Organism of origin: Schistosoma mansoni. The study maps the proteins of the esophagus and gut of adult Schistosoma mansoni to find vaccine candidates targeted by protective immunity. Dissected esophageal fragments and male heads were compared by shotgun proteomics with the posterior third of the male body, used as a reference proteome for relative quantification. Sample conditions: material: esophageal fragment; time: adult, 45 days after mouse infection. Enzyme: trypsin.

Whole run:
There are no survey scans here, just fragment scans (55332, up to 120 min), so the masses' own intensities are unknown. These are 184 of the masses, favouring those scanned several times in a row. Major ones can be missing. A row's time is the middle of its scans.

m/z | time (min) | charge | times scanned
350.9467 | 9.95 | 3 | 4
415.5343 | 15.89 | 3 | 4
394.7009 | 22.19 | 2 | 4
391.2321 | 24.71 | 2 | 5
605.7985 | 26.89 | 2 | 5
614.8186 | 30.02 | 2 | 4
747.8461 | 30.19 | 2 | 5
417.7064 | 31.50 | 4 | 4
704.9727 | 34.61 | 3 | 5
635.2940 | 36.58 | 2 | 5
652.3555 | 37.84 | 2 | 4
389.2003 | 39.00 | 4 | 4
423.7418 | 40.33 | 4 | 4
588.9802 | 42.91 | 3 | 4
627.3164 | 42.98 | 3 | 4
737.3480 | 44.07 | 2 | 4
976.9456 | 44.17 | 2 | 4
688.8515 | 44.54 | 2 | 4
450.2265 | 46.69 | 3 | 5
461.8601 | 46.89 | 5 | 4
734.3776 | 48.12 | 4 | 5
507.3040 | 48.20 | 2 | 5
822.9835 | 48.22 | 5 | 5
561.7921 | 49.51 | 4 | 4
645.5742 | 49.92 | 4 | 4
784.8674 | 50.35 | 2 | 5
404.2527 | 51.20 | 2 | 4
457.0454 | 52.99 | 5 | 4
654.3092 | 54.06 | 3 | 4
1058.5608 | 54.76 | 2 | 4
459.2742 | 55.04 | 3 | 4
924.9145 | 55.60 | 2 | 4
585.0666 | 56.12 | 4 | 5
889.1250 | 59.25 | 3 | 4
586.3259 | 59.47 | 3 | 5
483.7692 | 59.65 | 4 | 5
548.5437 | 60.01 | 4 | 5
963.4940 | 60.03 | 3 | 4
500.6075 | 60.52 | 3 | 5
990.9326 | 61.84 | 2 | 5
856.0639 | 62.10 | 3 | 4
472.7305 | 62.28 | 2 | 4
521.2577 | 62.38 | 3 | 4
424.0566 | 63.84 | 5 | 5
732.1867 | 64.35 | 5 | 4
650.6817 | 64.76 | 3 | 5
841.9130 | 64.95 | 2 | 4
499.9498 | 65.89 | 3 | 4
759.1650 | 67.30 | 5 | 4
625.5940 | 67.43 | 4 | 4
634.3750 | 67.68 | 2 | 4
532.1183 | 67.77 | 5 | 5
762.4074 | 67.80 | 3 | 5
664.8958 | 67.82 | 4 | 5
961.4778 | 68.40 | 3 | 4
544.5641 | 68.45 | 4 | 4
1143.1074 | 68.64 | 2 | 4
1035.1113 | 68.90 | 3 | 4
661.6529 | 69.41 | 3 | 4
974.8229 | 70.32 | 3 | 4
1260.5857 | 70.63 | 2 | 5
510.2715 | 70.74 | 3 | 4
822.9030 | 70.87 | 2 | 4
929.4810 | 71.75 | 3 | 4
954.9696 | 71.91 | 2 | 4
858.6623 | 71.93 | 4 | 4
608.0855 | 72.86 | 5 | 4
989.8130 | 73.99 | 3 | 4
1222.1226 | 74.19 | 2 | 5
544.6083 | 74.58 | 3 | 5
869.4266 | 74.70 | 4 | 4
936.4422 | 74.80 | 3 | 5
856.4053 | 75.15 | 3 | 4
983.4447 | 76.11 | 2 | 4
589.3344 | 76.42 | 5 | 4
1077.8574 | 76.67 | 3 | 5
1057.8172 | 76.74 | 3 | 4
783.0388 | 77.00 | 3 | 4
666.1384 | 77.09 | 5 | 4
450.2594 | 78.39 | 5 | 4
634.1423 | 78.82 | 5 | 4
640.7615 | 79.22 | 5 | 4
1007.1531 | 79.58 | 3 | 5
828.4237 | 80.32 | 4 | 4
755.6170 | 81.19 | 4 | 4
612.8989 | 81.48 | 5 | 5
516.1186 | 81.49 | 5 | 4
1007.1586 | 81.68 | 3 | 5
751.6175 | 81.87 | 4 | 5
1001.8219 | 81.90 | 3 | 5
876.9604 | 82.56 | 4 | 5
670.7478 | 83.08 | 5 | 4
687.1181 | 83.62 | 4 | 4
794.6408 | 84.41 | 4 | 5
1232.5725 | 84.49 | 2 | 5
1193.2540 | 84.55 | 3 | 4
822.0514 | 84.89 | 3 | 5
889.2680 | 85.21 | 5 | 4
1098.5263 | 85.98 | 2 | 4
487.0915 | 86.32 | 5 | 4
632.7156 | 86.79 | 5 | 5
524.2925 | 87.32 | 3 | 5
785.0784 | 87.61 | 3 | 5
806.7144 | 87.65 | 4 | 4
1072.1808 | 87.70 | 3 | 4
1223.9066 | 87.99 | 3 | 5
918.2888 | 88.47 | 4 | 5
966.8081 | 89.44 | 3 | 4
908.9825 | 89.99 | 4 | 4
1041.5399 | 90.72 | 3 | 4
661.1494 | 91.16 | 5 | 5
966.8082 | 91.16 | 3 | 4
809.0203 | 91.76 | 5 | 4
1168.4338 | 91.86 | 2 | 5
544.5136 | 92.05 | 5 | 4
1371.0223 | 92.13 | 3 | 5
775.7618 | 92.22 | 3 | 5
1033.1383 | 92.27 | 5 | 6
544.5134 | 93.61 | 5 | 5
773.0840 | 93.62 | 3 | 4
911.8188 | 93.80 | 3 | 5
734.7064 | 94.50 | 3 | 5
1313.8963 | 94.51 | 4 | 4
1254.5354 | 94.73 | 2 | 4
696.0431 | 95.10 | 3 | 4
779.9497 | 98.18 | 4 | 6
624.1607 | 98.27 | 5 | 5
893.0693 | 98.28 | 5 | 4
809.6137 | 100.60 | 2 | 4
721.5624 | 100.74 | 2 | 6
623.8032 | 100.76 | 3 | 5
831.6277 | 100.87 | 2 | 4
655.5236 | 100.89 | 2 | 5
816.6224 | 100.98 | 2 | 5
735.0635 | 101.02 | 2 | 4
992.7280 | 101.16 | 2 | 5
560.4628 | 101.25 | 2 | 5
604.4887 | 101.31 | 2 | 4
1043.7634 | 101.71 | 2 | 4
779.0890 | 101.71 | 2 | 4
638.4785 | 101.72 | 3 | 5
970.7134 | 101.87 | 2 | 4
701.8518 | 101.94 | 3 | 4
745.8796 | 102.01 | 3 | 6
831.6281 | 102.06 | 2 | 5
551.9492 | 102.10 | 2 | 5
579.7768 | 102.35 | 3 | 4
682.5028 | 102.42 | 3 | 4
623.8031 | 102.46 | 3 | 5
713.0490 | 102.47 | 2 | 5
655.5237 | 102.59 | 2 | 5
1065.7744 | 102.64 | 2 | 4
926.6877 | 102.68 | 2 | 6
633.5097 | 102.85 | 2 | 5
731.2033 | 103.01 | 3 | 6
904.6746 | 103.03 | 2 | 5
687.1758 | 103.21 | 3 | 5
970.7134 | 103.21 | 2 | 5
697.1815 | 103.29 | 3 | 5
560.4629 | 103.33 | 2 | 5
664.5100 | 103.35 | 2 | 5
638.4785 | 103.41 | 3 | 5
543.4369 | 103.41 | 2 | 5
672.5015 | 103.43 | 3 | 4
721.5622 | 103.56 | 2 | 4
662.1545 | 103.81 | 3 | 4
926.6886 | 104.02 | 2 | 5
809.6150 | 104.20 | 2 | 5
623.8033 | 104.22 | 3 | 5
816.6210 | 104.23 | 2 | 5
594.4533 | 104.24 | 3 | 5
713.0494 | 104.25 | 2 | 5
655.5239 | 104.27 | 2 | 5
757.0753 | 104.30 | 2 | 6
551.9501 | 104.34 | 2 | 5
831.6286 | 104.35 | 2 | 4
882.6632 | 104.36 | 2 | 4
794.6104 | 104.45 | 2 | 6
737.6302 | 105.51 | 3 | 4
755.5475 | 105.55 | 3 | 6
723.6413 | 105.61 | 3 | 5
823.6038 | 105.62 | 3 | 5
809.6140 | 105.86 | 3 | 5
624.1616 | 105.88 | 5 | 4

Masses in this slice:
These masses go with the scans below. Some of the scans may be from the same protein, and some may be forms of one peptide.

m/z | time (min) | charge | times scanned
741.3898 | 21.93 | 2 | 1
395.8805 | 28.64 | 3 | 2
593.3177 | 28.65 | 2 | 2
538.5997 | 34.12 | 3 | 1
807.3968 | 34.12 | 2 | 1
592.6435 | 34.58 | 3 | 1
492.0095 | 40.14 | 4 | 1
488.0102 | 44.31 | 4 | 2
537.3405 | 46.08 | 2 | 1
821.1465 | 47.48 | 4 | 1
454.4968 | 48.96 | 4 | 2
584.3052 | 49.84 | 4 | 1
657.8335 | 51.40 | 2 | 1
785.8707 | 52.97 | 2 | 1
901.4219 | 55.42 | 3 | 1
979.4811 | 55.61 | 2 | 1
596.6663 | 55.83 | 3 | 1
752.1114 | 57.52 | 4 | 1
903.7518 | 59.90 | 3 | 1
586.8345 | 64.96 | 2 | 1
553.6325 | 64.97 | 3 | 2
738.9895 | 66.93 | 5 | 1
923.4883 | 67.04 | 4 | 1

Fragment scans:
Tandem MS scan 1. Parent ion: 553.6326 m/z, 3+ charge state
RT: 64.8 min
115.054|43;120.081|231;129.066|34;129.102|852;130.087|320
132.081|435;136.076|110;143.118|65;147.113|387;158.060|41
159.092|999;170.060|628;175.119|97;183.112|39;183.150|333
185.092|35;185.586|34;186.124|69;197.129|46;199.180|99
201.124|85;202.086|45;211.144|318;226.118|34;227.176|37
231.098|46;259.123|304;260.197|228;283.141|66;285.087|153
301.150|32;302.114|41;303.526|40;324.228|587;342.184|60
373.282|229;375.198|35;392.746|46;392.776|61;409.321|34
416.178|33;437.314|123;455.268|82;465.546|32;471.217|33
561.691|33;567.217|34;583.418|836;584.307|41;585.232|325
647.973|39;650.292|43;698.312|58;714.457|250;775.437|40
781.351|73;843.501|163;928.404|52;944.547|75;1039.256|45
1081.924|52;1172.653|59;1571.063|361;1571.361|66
Leading candidate: WDGKDLTEMPILIK 0.99
Fragment annotation: 159.092 (imm(W)) | 129.102 (y1-H2O) | 583.418 (y5) | 324.228 (PIL internal) | 147.113 (y1) | 585.232 (b5-NH3) | 130.087 (y1-NH3) | 714.457 (y6) | 373.282 (y3) | 260.197 (y2) | 843.501 (y7) | 437.314 (PILI internal) | 455.268 (MPIL internal) | 944.547 (y8) | 342.184 (MPI internal) | 1172.653 (y10) | 698.312 (b6-NH3) | 928.404 (b8-NH3) | 302.114 (b2) | 416.178 (DGKD internal) | 301.150 (DGK internal)

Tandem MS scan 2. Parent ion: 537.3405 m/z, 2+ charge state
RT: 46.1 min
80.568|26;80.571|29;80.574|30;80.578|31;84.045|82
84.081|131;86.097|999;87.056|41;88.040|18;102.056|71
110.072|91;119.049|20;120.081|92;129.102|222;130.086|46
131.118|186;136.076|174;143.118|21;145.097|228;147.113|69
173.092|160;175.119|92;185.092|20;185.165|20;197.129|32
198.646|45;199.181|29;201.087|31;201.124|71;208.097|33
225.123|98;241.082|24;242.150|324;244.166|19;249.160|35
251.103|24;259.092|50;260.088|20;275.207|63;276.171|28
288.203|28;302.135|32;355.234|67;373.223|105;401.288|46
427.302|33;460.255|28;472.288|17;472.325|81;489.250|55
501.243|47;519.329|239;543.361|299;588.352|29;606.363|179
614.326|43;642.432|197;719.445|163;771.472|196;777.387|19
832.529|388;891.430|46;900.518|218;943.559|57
Leading candidate: LQLLSPFKK 0.99
Fragment annotation: 86.097 (imm(L/I)) | 832.529 (y7) | 242.150 (b2) | 519.329 (y4) | 129.102 (y1-H2O) | 606.363 (y5) | 719.445 (y6) | 84.081 (imm(K-NH3)) | 373.223 (PFK internal) | 225.123 (b2-NH3) | 120.081 (imm(F)) | 84.045 (imm(Q-NH3)) | 201.124 (LS internal) | 147.113 (y1) | 355.234 (b3) | 275.207 (y2) | 943.559 (y8-NH3) | 130.086 (y1-NH3) | 588.352 (y5-H2O) | 460.255 (SPFK internal) | 276.171 (FK internal) | 185.092 (SP internal) | 472.288 (y8-NH3++)

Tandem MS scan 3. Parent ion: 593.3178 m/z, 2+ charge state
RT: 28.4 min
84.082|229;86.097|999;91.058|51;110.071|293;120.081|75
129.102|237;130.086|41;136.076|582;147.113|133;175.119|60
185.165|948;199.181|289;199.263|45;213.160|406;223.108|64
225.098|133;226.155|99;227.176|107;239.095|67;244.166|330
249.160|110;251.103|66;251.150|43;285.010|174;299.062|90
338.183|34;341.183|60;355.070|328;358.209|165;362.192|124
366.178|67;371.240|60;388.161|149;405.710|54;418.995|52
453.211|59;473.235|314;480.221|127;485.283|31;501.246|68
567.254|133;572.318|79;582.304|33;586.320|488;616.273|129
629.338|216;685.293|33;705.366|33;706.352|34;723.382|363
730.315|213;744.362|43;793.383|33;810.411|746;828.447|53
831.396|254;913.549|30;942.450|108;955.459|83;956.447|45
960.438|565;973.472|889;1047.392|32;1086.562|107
Leading candidate: VLYSHLDNPK 0.99
Fragment annotation: 86.097 (imm(L/I)) | 185.165 (a2) | 973.472 (y8) | 810.411 (y7) | 136.076 (imm(Y)) | 586.320 (y5) | 213.160 (b2) | 723.382 (y6) | 244.166 (y2) | 473.235 (y4) | 110.071 (imm(H)) | 129.102 (y1-H2O) | 84.082 (imm(K-NH3)) | 358.209 (y3) | 388.161 (YSH internal) | 225.098 (SH internal) | 147.113 (y1) | 480.221 (HLDN internal) | 362.192 (y6++) | 1086.562 (y9) | 226.155 (y2-H2O) | 955.459 (y8-H2O) | 501.246 (LYSH internal) | 366.178 (HLD internal) | 251.103 (YS internal) | 223.108 (YS-CO internal) | 341.183 (y3-NH3) | 453.211 (SHLD internal) | 405.710 (y7++) | 956.447 (y8-NH3) | 251.150 (HL internal) | 130.086 (y1-NH3) | 338.183 (SHL internal) | 706.352 (y6-NH3) | 582.304 (b5-H2O) | 705.366 (y6-H2O) | 793.383 (y7-NH3)

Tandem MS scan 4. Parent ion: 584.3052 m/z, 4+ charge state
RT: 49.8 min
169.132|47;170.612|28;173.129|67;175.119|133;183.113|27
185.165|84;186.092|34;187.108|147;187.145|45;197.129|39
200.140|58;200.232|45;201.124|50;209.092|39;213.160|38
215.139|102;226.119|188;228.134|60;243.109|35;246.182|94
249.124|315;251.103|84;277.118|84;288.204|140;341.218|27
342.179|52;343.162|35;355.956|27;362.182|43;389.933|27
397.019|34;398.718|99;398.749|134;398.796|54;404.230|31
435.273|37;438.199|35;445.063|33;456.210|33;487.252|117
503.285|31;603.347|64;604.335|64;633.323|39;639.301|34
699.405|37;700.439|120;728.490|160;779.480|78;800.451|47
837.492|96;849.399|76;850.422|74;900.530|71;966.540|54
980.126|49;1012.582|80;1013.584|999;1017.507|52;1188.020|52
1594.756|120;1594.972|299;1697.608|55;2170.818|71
Leading candidate: FEDKTLDYDKLEHNLNIVK 0.90
Fragment annotation: 249.124 (a2) | 700.439 (y6) | 837.492 (y7) | 246.182 (y2) | 277.118 (b2) | 849.399 (b7) | 966.540 (y8)

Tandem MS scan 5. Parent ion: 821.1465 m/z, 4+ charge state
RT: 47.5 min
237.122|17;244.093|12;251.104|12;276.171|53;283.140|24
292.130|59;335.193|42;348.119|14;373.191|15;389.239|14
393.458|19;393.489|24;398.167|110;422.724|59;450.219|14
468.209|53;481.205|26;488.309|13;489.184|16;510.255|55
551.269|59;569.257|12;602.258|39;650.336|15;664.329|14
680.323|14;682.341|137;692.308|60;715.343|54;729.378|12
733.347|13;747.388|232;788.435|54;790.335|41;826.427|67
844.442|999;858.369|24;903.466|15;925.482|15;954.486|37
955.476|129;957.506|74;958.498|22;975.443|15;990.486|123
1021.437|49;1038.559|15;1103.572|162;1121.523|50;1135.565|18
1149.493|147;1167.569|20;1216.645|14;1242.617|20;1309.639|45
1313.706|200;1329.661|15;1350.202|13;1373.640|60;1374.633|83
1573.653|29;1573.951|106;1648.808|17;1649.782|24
Leading candidate: FKPPTGDTLPM(ox)KGFDPGQDTYQPPVTDTSK 0.90
Fragment annotation: 844.442 (y8) | 747.388 (y7) | 955.476 (y9-NH3) | 398.167 (DPGQ internal) | 957.506 (b9) | 826.427 (y8-H2O) | 692.308 (PM(ox)KGFD internal) | 292.130 (YQ internal) | 551.269 (y5) | 422.724 (y8++) | 510.255 (PPVTD internal) | 276.171 (b2) | 468.209 (PPTGD internal) | 335.193 (y3) | 954.486 (y9-H2O) | 283.140 (PGQ internal) | 1135.565 (y10) | 1648.808 (b15) | 373.191 (PM(ox)K internal) | 650.336 (y6) | 450.219 (y4) | 569.257 (PPTGDT internal) | 729.378 (y7-H2O) | 244.093 (QD internal)

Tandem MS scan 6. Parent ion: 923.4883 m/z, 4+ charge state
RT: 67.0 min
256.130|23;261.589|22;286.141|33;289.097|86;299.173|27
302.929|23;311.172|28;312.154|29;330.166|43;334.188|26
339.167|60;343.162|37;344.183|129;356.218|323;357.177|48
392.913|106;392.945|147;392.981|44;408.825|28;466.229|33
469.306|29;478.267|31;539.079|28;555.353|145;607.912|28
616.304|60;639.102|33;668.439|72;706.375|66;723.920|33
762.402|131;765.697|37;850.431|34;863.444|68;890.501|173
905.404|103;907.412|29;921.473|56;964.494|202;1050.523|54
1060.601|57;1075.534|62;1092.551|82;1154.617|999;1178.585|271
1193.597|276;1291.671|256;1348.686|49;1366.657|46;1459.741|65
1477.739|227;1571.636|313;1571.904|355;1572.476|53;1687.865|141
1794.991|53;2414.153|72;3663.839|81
Leading candidate: IIEINLDTLEPHVNGPFTPDLAHPISQLSSHASK 0.60
Fragment annotation: 1154.617 (b10) | 356.218 (b3) | 1291.671 (y12) | 1687.865 (y16) | 344.183 (TLE internal) | 616.304 (y6) | 339.167 (EIN-H2O internal) | 357.177 (EIN internal) | 330.166 (LDT internal) | 343.162 (NLD internal) | 469.306 (b4) | 312.154 (LDT-H2O internal) | 334.188 (PHV internal) | 256.130 (y5-H2O++)
Likely interfering peptide: KYSVLDAIC(cam)QIGQVTQTTGTQTEVK/3 at m/z 923.48, with 478.267 (b4) | 706.375 (b6) | 762.402 (y7) | 863.444 (y8) | 890.501 (b8) | 964.494 (y9) | 1050.523 (b9) | 1092.551 (y10) | 1178.585 (b10) | 1193.597 (y11) | 1348.686 (b12) | 1477.739 (y14)

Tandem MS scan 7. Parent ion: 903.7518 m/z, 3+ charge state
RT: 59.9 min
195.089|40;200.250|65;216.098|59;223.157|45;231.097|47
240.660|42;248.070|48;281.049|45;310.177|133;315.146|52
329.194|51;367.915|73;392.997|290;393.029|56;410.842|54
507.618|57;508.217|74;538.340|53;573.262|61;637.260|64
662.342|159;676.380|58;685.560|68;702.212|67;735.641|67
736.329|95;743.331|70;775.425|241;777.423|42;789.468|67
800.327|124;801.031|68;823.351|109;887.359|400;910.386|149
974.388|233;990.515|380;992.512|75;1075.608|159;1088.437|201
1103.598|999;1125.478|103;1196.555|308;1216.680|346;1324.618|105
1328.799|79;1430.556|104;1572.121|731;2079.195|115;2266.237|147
Leading candidate: AGWPLHISAGLIGSC(cam)TNSSYEDM(ox)AR 0.99
Fragment annotation: 1103.598 (b11) | 887.359 (y7) | 990.515 (b10) | 1216.680 (b12) | 775.425 (b7) | 974.388 (y8) | 1088.437 (y9) | 1075.608 (a11) | 662.342 (b6) | 910.386 (y8-CH4SO) | 800.327 (y6) | 1125.478 (y10-CH4SO) | 736.329 (y6-CH4SO) | 508.217 (y4) | 637.260 (y5) | 573.262 (y5-CH4SO) | 216.098 (TN internal) | 315.146 (b3) | 329.194 (y3-CH4SO) | 248.070 (SC(cam) internal)

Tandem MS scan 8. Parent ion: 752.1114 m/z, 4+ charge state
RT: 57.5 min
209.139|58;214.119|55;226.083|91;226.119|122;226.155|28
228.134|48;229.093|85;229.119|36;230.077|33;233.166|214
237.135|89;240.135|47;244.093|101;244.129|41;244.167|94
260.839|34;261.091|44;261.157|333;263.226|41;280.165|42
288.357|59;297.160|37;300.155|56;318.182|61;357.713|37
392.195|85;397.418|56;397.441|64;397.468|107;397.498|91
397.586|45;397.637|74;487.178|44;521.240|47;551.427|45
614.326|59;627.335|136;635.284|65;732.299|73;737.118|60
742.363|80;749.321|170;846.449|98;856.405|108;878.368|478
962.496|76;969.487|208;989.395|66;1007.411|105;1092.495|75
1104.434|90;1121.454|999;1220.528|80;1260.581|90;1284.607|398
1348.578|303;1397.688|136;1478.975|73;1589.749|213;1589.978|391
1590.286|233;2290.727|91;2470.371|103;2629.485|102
Leading candidate: YRGHLDNISNNLFIGAVNEENNEMNK 0.99
Fragment annotation: 1121.454 (y9) | 878.368 (y7) | 1284.607 (b11) | 261.157 (y2) | 1348.578 (y12) | 969.487 (b8) | 749.321 (y6) | 627.335 (b5) | 1397.688 (b12) | 856.405 (b7) | 1007.411 (y8) | 244.093 (NE internal) | 226.083 (NE-H2O internal) | 1104.434 (y9-NH3) | 229.093 (NN internal) | 392.195 (y3) | 742.363 (b6) | 1220.528 (y10) | 732.299 (y6-NH3) | 989.395 (y8-H2O) | 635.284 (y5) | 318.182 (FIG internal) | 214.119 (VN internal) | 228.134 (NI internal) | 521.240 (y4) | 487.178 (NEEN internal) | 261.091 (EM internal) | 244.129 (y2-NH3) | 229.119 (LD internal) | 230.077 (DN internal)

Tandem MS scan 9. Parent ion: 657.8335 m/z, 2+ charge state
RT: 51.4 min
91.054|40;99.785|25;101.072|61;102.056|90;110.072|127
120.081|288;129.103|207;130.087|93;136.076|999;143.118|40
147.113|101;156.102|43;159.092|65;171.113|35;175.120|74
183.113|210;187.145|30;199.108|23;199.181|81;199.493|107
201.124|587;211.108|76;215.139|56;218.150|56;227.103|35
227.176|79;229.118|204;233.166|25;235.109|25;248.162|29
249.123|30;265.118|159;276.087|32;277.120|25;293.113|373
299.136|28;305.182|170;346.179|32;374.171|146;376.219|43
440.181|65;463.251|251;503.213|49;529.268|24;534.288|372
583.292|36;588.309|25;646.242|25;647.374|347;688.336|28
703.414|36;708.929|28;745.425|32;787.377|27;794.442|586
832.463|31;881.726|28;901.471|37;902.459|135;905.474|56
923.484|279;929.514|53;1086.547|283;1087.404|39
Leading candidate: EVYEFLASASAK 0.99
Fragment annotation: 136.076 (imm(Y)) | 201.124 (a2) | 794.442 (y8) | 293.113 (YE internal) | 534.288 (y6) | 647.374 (y7) | 120.081 (imm(F)) | 1086.547 (y10) | 923.484 (y9) | 463.251 (y5) | 129.103 (y1-H2O) | 229.118 (b2) | 305.182 (y3) | 265.118 (YE-CO internal) | 374.171 (b3-H2O) | 147.113 (y1) | 130.087 (y1-NH3) | 102.056 (a1) | 211.108 (b2-H2O) | 440.181 (YEF internal) | 218.150 (y2) | 905.474 (y9-H2O) | 503.213 (b4-H2O) | 376.219 (y4) | 249.123 (EF-CO internal) | 277.120 (EF internal)

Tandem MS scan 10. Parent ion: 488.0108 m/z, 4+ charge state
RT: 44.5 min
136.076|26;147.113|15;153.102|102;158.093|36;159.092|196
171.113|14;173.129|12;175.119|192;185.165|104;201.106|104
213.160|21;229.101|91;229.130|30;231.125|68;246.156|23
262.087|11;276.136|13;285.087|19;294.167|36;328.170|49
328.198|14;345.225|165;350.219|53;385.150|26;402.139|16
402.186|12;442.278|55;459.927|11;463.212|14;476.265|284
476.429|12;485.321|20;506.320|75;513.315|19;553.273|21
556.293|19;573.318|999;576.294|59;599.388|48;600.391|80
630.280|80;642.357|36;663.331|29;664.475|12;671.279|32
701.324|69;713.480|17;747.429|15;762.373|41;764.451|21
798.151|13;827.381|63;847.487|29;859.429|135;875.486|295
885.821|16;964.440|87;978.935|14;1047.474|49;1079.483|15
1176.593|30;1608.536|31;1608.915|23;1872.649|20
Leading candidate: VLHRPSGQWDTVPMVAR 0.99
Fragment annotation: 573.318 (y5) | 875.486 (b8) | 476.265 (y4) | 159.092 (imm(W)) | 175.119 (y1) | 345.225 (y3) | 185.165 (a2) | 201.106 (PM-CO internal) | 229.101 (PM internal) | 506.320 (b4) | 350.219 (b3) | 328.170 (VPM internal) | 294.167 (HR internal) | 158.093 (y1-NH3) | 671.279 (PSGQWD internal) | 1176.593 (b10) | 229.130 (y2-NH3) | 847.487 (a8) | 246.156 (y2) | 213.160 (b2) | 556.293 (y5-NH3) | 747.429 (b7) | 171.113 (VA internal) | 328.198 (y3-NH3)

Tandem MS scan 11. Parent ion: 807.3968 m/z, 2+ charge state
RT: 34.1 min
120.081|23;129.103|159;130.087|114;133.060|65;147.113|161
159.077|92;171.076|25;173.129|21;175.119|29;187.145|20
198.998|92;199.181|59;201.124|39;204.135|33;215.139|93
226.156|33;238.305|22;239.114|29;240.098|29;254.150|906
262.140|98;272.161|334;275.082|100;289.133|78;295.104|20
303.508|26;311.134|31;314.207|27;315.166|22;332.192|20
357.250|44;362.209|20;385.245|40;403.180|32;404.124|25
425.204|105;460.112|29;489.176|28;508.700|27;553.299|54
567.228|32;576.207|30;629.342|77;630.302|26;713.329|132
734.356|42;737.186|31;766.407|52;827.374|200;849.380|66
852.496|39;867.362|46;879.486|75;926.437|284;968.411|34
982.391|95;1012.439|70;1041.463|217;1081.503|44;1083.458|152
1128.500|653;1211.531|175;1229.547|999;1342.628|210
Leading candidate: ASLLTSDVNC(cam)KYDK 0.99
Fragment annotation: 1229.547 (y10) | 254.150 (b3-H2O) | 1128.500 (y9) | 272.161 (b3) | 926.437 (y7) | 1041.463 (y8) | 1342.628 (y11) | 827.374 (y6) | 1211.531 (y10-H2O) | 147.113 (y1) | 129.103 (y1-H2O) | 713.329 (y5) | 130.087 (y1-NH3) | 425.204 (y3) | 275.082 (NC(cam) internal) | 262.140 (y2) | 215.139 (LT internal) | 159.077 (b2) | 289.133 (C(cam)K internal) | 553.299 (y4) | 357.250 (a4) | 385.245 (b4) | 201.124 (SL internal) | 403.180 (TSDV internal) | 567.228 (C(cam)KYD internal) | 489.176 (DVNC(cam) internal) | 314.207 (SLL internal) | 173.129 (SL-CO internal) | 187.145 (LT-CO internal)
Likely interfering peptide: DC(cam)QQAYDEC(cam)LQGK/2 at m/z 807.83, with 204.135 (y2) | 332.192 (y3) | 404.124 (b3) | 734.356 (y6) | 849.380 (y7) | 1012.439 (y8)

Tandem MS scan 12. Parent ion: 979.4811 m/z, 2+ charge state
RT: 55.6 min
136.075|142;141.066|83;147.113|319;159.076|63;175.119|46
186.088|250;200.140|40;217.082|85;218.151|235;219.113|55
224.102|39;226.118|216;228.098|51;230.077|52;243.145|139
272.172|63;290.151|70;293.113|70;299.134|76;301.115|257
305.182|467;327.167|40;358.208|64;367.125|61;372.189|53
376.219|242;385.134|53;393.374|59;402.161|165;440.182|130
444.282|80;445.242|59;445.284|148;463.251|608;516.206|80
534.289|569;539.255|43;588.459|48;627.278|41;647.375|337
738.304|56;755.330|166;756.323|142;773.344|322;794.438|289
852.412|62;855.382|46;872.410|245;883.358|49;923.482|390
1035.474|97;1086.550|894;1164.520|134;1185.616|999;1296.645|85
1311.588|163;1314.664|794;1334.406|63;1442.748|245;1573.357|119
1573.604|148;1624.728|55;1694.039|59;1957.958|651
Relative to scan 9, the neutral mass is about 643.30 Da heavier. The peaks in common include that scan's y3, y4, y5, y6, y7, y8, y9 and y10. Moved by the same mass: that scan's b2 to 872.410 (b8 here).
Leading candidate: ANDTNKEVYEFLASASAK 0.99
Fragment annotation: 1185.616 (y11) | 1086.550 (y10) | 1314.664 (y12) | 1957.958 (precursor) | 463.251 (y5) | 534.289 (y6) | 305.182 (y3) | 923.482 (y9) | 647.375 (y7) | 773.344 (b7) | 147.113 (y1) | 794.438 (y8) | 301.115 (b3) | 186.088 (b2) | 872.410 (b8) | 1442.748 (y13) | 376.219 (y4) | 218.151 (y2) | 755.330 (b7-H2O) | 402.161 (b4) | 1311.588 (b11) | 756.323 (b7-NH3) | 136.075 (imm(Y)) | 243.145 (NK internal) | 1164.520 (b10) | 440.182 (YEF internal) | 1035.474 (b9) | 217.082 (DT internal) | 1296.645 (y12-H2O) | 141.066 (AS-H2O internal) | 516.206 (b5) | 293.113 (YE internal) | 358.208 (y4-H2O) | 159.076 (AS internal) | 445.242 (y5-H2O) | 372.189 (NKE internal) | 385.134 (b4-NH3) | 230.077 (ND internal) | 855.382 (b8-NH3) | 539.255 (VYEF internal) | 627.278 (b6-NH3) | 200.140 (y2-H2O)

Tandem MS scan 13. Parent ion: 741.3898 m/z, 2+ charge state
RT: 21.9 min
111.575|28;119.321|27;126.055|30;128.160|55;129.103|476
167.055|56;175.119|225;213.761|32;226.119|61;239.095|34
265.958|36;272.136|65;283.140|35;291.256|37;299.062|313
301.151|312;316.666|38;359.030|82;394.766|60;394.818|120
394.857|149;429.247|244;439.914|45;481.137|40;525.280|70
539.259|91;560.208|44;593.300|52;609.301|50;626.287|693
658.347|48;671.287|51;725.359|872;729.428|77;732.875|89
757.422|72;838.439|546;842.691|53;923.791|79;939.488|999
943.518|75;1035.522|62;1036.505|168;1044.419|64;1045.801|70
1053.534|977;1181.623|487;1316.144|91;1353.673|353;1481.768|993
Leading candidate: KGDKNTIVSSYNR 0.99
Fragment annotation: 939.488 (y8) | 1481.768 (precursor) | 1053.534 (y9) | 725.359 (y6) | 626.287 (y5) | 838.439 (y7) | 1181.623 (y10) | 1353.673 (y12) | 301.151 (b3) | 429.247 (b4) | 175.119 (y1) | 1036.505 (y9-NH3) | 539.259 (y4) | 732.875 (precursor-NH3++) | 729.428 (a7) | 943.518 (b9) | 757.422 (b7) | 525.280 (b5-H2O) | 272.136 (y2-NH3) | 1035.522 (y9-H2O) | 283.140 (b3-H2O)

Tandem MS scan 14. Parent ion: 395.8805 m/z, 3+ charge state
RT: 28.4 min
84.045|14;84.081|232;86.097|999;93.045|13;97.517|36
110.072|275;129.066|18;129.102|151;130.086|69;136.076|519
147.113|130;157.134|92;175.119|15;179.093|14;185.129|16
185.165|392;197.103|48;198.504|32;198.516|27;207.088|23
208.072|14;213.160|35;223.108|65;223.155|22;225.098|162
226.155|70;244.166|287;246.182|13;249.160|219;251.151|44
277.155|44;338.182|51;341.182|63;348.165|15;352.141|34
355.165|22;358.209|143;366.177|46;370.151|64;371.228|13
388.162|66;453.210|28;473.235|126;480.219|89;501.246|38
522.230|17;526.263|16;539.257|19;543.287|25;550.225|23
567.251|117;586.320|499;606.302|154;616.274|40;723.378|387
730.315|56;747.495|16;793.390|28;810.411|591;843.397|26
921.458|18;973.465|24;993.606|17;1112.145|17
Same neutral mass as scan 3, in a different charge state and at about the same time. Shared peaks include that scan's y1, y2, y3, y4, y5, y6, y7 and y8.
Leading candidate: VLYSHLDNPK 0.99
Fragment annotation: 86.097 (imm(L/I)) | 810.411 (y7) | 136.076 (imm(Y)) | 586.320 (y5) | 185.165 (a2) | 723.378 (y6) | 244.166 (y2) | 110.072 (imm(H)) | 84.081 (imm(K-NH3)) | 249.160 (LY-CO internal) | 225.098 (SH internal) | 129.102 (y1-H2O) | 358.209 (y3) | 147.113 (y1) | 473.235 (y4) | 480.219 (HLDN internal) | 226.155 (y2-H2O) | 130.086 (y1-NH3) | 388.162 (YSH internal) | 370.151 (YSH-H2O internal) | 341.182 (y3-NH3) | 338.182 (SHL internal) | 197.103 (SH-CO internal) | 366.177 (HLD internal) | 277.155 (LY internal) | 251.151 (HL internal) | 501.246 (LYSH internal) | 213.160 (b2) | 453.210 (SHLD internal) | 793.390 (y7-NH3) | 973.465 (y8) | 207.088 (SH-H2O internal) | 223.155 (HL-CO internal)

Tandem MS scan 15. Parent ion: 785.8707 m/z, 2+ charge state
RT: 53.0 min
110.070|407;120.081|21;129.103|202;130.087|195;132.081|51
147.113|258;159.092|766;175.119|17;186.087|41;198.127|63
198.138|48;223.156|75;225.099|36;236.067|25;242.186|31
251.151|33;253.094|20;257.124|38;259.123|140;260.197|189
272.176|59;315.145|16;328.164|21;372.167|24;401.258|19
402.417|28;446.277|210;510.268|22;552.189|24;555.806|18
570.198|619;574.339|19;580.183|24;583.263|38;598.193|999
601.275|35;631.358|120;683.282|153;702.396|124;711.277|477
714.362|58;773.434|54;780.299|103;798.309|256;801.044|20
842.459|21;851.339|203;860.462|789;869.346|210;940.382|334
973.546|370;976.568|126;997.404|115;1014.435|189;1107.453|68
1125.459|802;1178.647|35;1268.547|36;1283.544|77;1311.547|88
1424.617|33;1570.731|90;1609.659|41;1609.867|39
Leading candidate: C(pyrocam)TTDHISAAGQWLK 0.90
Fragment annotation: 598.193 (b5) | 1125.459 (b11) | 860.462 (y8) | 159.092 (imm(W)) | 570.198 (a5) | 711.277 (b6) | 110.070 (imm(H)) | 973.546 (y9) | 940.382 (b9) | 147.113 (y1) | 798.309 (b7) | 869.346 (b8) | 446.277 (y3) | 851.339 (b8-H2O) | 129.103 (y1-H2O) | 130.087 (y1-NH3) | 260.197 (y2) | 683.282 (a6) | 702.396 (y6) | 631.358 (y5) | 997.404 (b10) | 780.299 (b7-H2O) | 1570.731 (precursor) | 1311.547 (b12) | 1283.544 (a12) | 223.156 (HI-CO internal) | 1107.453 (b11-H2O) | 714.362 (y13++) | 773.434 (y7) | 186.087 (GQ internal) | 257.124 (AGQ internal) | 225.099 (DH-CO internal) | 251.151 (HI internal) | 1424.617 (b13) | 242.186 (y2-H2O) | 372.167 (GQW internal) | 580.183 (b5-H2O) | 328.164 (AAGQ internal) | 842.459 (y8-H2O) | 253.094 (DH internal) | 574.339 (y4) | 555.806 (y10++) | 315.145 (QW internal)

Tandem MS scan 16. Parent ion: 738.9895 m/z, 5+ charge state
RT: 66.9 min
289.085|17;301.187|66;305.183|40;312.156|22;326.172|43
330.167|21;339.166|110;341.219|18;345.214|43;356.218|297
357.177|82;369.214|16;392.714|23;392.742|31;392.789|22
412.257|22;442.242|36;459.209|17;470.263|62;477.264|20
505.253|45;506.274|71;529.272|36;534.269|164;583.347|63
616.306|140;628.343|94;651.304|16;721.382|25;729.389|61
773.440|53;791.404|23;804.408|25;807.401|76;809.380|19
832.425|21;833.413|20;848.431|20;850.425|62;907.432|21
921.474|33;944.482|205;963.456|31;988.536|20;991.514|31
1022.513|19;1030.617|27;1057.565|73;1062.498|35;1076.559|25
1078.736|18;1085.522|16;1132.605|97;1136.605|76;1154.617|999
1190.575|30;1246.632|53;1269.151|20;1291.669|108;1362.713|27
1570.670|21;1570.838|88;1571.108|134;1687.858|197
Leading candidate: IIEINLDTLEPHVNGPFTPDLAHPISQLSSHASK 0.90
Fragment annotation: 356.218 (b3) | 944.482 (y9) | 1687.858 (y16) | 534.269 (PDLAH internal) | 616.306 (y6) | 339.166 (EIN-H2O internal) | 1291.669 (y12) | 357.177 (EIN internal) | 1057.565 (y10) | 583.347 (b5) | 470.263 (IEIN internal) | 729.389 (y7) | 505.253 (PHVNG internal) | 326.172 (PDL internal) | 305.183 (y3) | 529.272 (y5) | 442.242 (y4) | 1362.713 (y13) | 312.156 (LDT-H2O internal) | 330.167 (LDT internal) | 1269.151 (b23++) | 341.219 (INL internal) | 459.209 (DTLE internal)

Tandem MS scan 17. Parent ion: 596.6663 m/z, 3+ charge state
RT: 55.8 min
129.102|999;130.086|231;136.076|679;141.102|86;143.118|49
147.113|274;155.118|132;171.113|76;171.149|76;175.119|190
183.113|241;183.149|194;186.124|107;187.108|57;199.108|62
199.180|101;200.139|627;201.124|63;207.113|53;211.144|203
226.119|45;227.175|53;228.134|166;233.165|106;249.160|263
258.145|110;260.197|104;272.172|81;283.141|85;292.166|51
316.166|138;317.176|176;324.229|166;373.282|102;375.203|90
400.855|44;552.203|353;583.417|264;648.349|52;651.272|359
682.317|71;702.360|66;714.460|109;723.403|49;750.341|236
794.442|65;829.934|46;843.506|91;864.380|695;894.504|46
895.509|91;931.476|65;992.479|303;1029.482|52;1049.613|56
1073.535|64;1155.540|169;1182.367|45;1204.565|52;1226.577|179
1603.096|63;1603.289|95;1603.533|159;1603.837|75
Leading candidate: KWDGKDLTEMPILIK selected as M+1 0.90
Fragment annotation: 129.102 (y1-H2O) | 147.113 (y1) | 583.417 (y5) | 130.086 (y1-NH3) | 714.460 (y6) | 260.197 (y2) | 373.282 (y3) | 843.506 (y7) | 1073.535 (b9) | 1204.565 (b10) | 829.934 (y14++)

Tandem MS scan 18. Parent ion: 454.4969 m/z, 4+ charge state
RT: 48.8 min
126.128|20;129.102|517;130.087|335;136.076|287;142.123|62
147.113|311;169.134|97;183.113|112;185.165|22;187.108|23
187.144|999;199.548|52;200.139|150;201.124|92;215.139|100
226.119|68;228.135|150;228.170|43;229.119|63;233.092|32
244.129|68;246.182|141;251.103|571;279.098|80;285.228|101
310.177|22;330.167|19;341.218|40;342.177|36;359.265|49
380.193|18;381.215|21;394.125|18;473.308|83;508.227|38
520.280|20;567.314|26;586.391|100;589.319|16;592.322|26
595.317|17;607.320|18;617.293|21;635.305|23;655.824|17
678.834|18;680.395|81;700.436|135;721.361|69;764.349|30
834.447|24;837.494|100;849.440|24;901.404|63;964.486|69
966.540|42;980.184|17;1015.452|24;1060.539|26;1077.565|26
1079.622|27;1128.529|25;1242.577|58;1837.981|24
Relative to scan 4, this peptide measures about 519.23 Da lighter. Shared peaks include scan 4's y2, y6, y7 and y8. Shifted by that mass: that scan's b7 to 330.167 (b3 here).
Leading candidate: TLDYDKLEHNLNIVK 0.99
Fragment annotation: 187.144 (a2) | 251.103 (DY-CO internal) | 129.102 (y1-H2O) | 130.087 (y1-NH3) | 147.113 (y1) | 136.076 (imm(Y)) | 228.135 (NL internal) | 200.139 (NL-CO internal) | 246.182 (y2) | 700.436 (y6) | 586.391 (y5) | 837.494 (y7) | 215.139 (b2) | 201.124 (LD-CO internal) | 473.308 (y4) | 279.098 (DY internal) | 244.129 (DK internal) | 229.119 (LD internal) | 359.265 (y3) | 228.170 (y2-H2O) | 966.540 (y8) | 341.218 (LNI internal) | 342.177 (NLN internal) | 1079.622 (y9) | 849.440 (b7) | 520.280 (YDKL internal) | 330.167 (b3) | 394.125 (DYD internal) | 380.193 (LEH internal)

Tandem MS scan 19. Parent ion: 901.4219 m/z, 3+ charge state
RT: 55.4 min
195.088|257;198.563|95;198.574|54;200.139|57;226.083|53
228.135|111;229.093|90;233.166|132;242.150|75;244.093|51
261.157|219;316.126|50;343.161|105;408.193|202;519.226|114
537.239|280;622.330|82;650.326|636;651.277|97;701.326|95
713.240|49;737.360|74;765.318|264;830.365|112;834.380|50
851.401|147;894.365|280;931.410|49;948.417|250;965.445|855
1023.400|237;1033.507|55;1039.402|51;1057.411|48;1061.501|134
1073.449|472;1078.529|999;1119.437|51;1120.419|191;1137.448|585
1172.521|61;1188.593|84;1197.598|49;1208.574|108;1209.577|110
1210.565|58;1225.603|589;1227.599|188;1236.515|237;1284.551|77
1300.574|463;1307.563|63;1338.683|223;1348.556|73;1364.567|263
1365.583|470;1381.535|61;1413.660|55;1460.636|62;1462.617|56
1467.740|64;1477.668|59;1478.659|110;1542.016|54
Leading candidate: GHLDNISNNLFIGAVNEENNEM(ox)NK 0.99
Fragment annotation: 1078.529 (b10) | 965.445 (b9) | 650.326 (b6) | 1225.603 (b11) | 1137.448 (y9) | 1073.449 (y9-CH4SO) | 1300.574 (y12-CH4SO) | 537.239 (b5) | 894.365 (y7) | 765.318 (y6) | 1364.567 (y12) | 195.088 (b2) | 948.417 (b9-NH3) | 1023.400 (y8) | 1236.515 (y10) | 1338.683 (b12) | 261.157 (y2) | 408.193 (y3) | 1120.419 (y9-NH3) | 851.401 (b8) | 1061.501 (b10-NH3) | 519.226 (b5-H2O) | 830.365 (y7-CH4SO) | 228.135 (NI internal) | 1209.577 (b11-NH3 isotope) | 1208.574 (b11-NH3) | 343.161 (LDN internal) | 651.277 (y5) | 701.326 (y6-CH4SO) | 229.093 (NN internal) | 622.330 (a6) | 242.150 (IGA internal) | 737.360 (b7) | 1307.563 (y11) | 1460.636 (y13-NH3) | 1172.521 (y10-CH4SO) | 1477.668 (y13) | 200.139 (NI-CO internal) | 1413.660 (y13-CH4SO) | 226.083 (NE-H2O internal) | 1119.437 (y9-H2O) | 244.093 (NE internal) | 316.126 (SNN internal) | 834.380 (b8-NH3) | 1197.598 (a11)

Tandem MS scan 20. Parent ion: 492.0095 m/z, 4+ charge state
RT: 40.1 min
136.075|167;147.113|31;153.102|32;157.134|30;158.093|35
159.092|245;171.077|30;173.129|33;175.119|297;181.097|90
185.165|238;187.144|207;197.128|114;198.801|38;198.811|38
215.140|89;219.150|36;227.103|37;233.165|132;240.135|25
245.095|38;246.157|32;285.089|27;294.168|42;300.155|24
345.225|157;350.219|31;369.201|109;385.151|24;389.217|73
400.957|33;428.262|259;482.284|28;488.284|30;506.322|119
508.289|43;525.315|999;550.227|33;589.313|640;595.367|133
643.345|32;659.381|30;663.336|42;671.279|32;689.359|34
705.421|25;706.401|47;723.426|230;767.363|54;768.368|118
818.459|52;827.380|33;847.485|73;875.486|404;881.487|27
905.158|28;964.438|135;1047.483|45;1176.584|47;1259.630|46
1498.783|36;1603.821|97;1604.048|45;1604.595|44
Relative to scan 10, this peptide measures about 15.99 Da heavier. Recurring here: scan 10's b3, b4, b8, b10, y1, y2 and y3. Shifted by that mass: scan 10's y5 to 589.313.
Leading candidate: VLHRPSGQWDTVPM(ox)VAR 0.99
Fragment annotation: 525.315 (y5-CH4SO) | 589.313 (y5) | 875.486 (b8) | 175.119 (y1) | 428.262 (y4-CH4SO) | 159.092 (imm(W)) | 185.165 (a2) | 345.225 (y3) | 506.322 (b4) | 847.485 (a8) | 1176.584 (b10) | 1259.630 (b11-H2O) | 158.093 (y1-NH3) | 246.157 (y2) | 671.279 (PSGQWD internal) | 350.219 (b3)

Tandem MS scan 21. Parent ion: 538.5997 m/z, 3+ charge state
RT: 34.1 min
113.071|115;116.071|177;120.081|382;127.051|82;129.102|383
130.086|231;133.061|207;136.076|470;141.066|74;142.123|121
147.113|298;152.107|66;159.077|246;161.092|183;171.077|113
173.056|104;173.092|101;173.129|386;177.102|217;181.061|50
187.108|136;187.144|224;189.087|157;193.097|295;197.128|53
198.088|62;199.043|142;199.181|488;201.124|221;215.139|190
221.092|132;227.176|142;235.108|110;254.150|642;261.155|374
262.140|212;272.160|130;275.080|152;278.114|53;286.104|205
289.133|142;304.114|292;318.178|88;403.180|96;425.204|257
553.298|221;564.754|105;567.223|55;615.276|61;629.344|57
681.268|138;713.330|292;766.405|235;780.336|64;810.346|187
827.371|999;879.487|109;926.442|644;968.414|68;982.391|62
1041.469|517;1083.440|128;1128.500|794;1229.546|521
Same neutral mass as scan 11, at another charge and at about the same time. The peaks in common include that scan's y3, y4, y5, y6, y7, y8, y9 and y10.
Leading candidate: ASLLTSDVNC(cam)KYDK 0.99
Fragment annotation: 827.371 (y6) | 1128.500 (y9) | 926.442 (y7) | 254.150 (b3-H2O) | 1229.546 (y10) | 1041.469 (y8) | 199.181 (LL-CO internal) | 136.076 (imm(Y)) | 173.129 (SL-CO internal) | 129.102 (y1-H2O) | 147.113 (y1) | 713.330 (y5) | 304.114 (TSD internal) | 425.204 (y3) | 159.077 (b2) | 130.086 (y1-NH3) | 187.144 (LT-CO internal) | 553.298 (y4) | 201.124 (SL internal) | 262.140 (y2) | 286.104 (TSD-H2O internal) | 215.139 (LT internal) | 810.346 (y6-NH3) | 161.092 (TS-CO internal) | 189.087 (TS internal) | 275.080 (NC(cam) internal) | 289.133 (C(cam)K internal) | 227.176 (LL internal) | 272.160 (b3) | 171.077 (TS-H2O internal) | 564.754 (y9++) | 403.180 (TSDV internal) | 141.066 (b2-H2O) | 615.276 (y10++) | 567.223 (C(cam)KYD internal) | 197.128 (LT-H2O internal)

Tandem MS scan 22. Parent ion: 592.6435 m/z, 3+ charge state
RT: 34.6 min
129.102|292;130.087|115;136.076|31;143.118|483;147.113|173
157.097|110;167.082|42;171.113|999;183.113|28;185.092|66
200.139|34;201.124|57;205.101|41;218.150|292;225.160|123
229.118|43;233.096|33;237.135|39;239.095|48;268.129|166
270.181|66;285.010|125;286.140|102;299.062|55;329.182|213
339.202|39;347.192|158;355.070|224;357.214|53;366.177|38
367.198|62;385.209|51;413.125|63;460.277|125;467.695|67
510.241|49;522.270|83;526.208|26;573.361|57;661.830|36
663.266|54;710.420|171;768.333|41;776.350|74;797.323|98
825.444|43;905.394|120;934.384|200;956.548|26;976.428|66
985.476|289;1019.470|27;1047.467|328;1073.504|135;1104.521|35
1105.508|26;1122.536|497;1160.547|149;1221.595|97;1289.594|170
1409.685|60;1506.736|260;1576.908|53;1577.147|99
Leading candidate: VAVPSTVHC(cam)DHLIEAK 0.99
Fragment annotation: 171.113 (b2) | 1122.536 (y9) | 143.118 (a2) | 129.102 (y1-H2O) | 218.150 (y2) | 985.476 (y8) | 1506.736 (y13) | 329.182 (y3-H2O) | 147.113 (y1) | 710.420 (y6) | 268.129 (PST-H2O internal) | 347.192 (y3) | 460.277 (y4) | 130.087 (y1-NH3) | 157.097 (PS-CO internal) | 286.140 (PST internal) | 1221.595 (y10) | 522.270 (PSTVH internal) | 270.181 (b3) | 185.092 (PS internal) | 413.125 (HC(cam)D internal) | 1409.685 (y12) | 573.361 (y5) | 201.124 (y2-NH3) | 385.209 (VPST internal) | 825.444 (y7) | 167.082 (PS-H2O internal) | 237.135 (VH internal) | 366.177 (DHL internal) | 661.830 (y11++) | 1104.521 (y9-H2O) | 200.139 (y2-H2O) | 1105.508 (y9-NH3) | 526.208 (C(cam)DHL internal)

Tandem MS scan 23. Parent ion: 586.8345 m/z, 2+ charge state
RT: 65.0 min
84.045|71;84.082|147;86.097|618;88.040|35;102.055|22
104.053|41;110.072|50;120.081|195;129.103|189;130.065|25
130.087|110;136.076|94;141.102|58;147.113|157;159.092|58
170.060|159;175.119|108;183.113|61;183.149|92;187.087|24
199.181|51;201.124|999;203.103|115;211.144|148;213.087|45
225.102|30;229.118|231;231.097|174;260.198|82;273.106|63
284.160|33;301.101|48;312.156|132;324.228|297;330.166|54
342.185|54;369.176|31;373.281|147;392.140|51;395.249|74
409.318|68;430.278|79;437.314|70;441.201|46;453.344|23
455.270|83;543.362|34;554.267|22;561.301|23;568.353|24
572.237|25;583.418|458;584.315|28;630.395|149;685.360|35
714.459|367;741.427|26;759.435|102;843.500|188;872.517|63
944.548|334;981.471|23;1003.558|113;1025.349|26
Compared with scan 1, this peptide measures about 486.22 Da lighter. Recurring here: that scan's y1, y2, y3, y5, y6, y7 and y8.
Leading candidate: DLTEMPILIK 0.99
Fragment annotation: 201.124 (a2) | 86.097 (imm(L/I)) | 583.418 (y5) | 714.459 (y6) | 944.548 (y8) | 324.228 (PIL internal) | 229.118 (b2) | 129.103 (y1-H2O) | 843.500 (y7) | 231.097 (TE internal) | 147.113 (y1) | 211.144 (PI internal) | 373.281 (y3) | 84.082 (imm(K-NH3)) | 312.156 (b3-H2O) | 203.103 (TE-CO internal) | 130.087 (y1-NH3) | 183.149 (PI-CO internal) | 455.270 (MPIL internal) | 260.198 (y2) | 84.045 (imm(E-H2O)) | 437.314 (PILI internal) | 342.185 (MPI internal) | 330.166 (b3) | 441.201 (b4-H2O) | 213.087 (TE-H2O internal) | 104.053 (imm(M)) | 88.040 (a1) | 572.237 (b5-H2O) | 102.055 (imm(E))

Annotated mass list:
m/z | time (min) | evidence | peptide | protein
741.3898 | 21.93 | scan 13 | KGDKNTIVSSYNR | Aconitate hydratase, mitochondrial (A0A3Q0KGR3)
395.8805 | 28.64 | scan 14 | VLYSHLDNPK | Aconitate hydratase, mitochondrial (A0A3Q0KGR3)
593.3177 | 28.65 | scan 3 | VLYSHLDNPK | Aconitate hydratase, mitochondrial (A0A3Q0KGR3)
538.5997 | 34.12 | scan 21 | ASLLTSDVNC(cam)KYDK | Aconitate hydratase, mitochondrial (A0A3Q0KGR3)
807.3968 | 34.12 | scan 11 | ASLLTSDVNC(cam)KYDK | Aconitate hydratase, mitochondrial (A0A3Q0KGR3)
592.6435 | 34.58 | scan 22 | VAVPSTVHC(cam)DHLIEAK | Aconitate hydratase, mitochondrial (A0A3Q0KGR3)
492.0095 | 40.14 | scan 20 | VLHRPSGQWDTVPM(ox)VAR | Aconitate hydratase, mitochondrial (A0A3Q0KGR3)
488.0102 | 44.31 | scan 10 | VLHRPSGQWDTVPMVAR | Aconitate hydratase, mitochondrial (A0A3Q0KGR3)
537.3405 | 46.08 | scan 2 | LQLLSPFKK | Aconitate hydratase, mitochondrial (A0A3Q0KGR3)
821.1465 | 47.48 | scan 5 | FKPPTGDTLPM(ox)KGFDPGQDTYQPPVTDTSK | Aconitate hydratase, mitochondrial (A0A3Q0KGR3)
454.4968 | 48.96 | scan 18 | TLDYDKLEHNLNIVK | Aconitate hydratase, mitochondrial (A0A3Q0KGR3)
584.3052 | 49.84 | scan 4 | FEDKTLDYDKLEHNLNIVK | Aconitate hydratase, mitochondrial (A0A3Q0KGR3)
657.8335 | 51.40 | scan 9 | EVYEFLASASAK | Aconitate hydratase, mitochondrial (A0A3Q0KGR3)
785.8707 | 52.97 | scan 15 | C(pyrocam)TTDHISAAGQWLK | Aconitate hydratase, mitochondrial (A0A3Q0KGR3)
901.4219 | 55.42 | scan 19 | GHLDNISNNLFIGAVNEENNEM(ox)NK | Aconitate hydratase, mitochondrial (A0A3Q0KGR3)
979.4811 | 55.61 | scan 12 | ANDTNKEVYEFLASASAK | Aconitate hydratase, mitochondrial (A0A3Q0KGR3)
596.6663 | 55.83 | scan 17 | KWDGKDLTEMPILIK selected as M+1 | Aconitate hydratase, mitochondrial (A0A3Q0KGR3)
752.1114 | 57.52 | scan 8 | YRGHLDNISNNLFIGAVNEENNEMNK | Aconitate hydratase, mitochondrial (A0A3Q0KGR3)
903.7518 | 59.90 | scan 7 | AGWPLHISAGLIGSC(cam)TNSSYEDM(ox)AR | Aconitate hydratase, mitochondrial (A0A3Q0KGR3)
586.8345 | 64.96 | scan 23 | DLTEMPILIK | Aconitate hydratase, mitochondrial (A0A3Q0KGR3)
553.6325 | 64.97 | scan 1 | WDGKDLTEMPILIK | Aconitate hydratase, mitochondrial (A0A3Q0KGR3)
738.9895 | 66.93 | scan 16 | IIEINLDTLEPHVNGPFTPDLAHPISQLSSHASK | Aconitate hydratase, mitochondrial (A0A3Q0KGR3)
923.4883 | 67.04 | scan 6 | IIEINLDTLEPHVNGPFTPDLAHPISQLSSHASK (uncertain) | Aconitate hydratase, mitochondrial (A0A3Q0KGR3), if the peptide is right

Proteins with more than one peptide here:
- Scans 1, 2, 3, 4, 5, 7, 8, 9, 10, 11, 12, 13, 14, 15, 16, 17, 18, 19, 20, 21, 22 and 23: 19 peptides of Aconitate hydratase, mitochondrial (A0A3Q0KGR3). These scans cover residues 31-49, 62-71, 111-126, 136-153, 317-389, 456-468, 518-547, 559-581 and 586-642 of its 777 residues. Scan 6 may belong here too.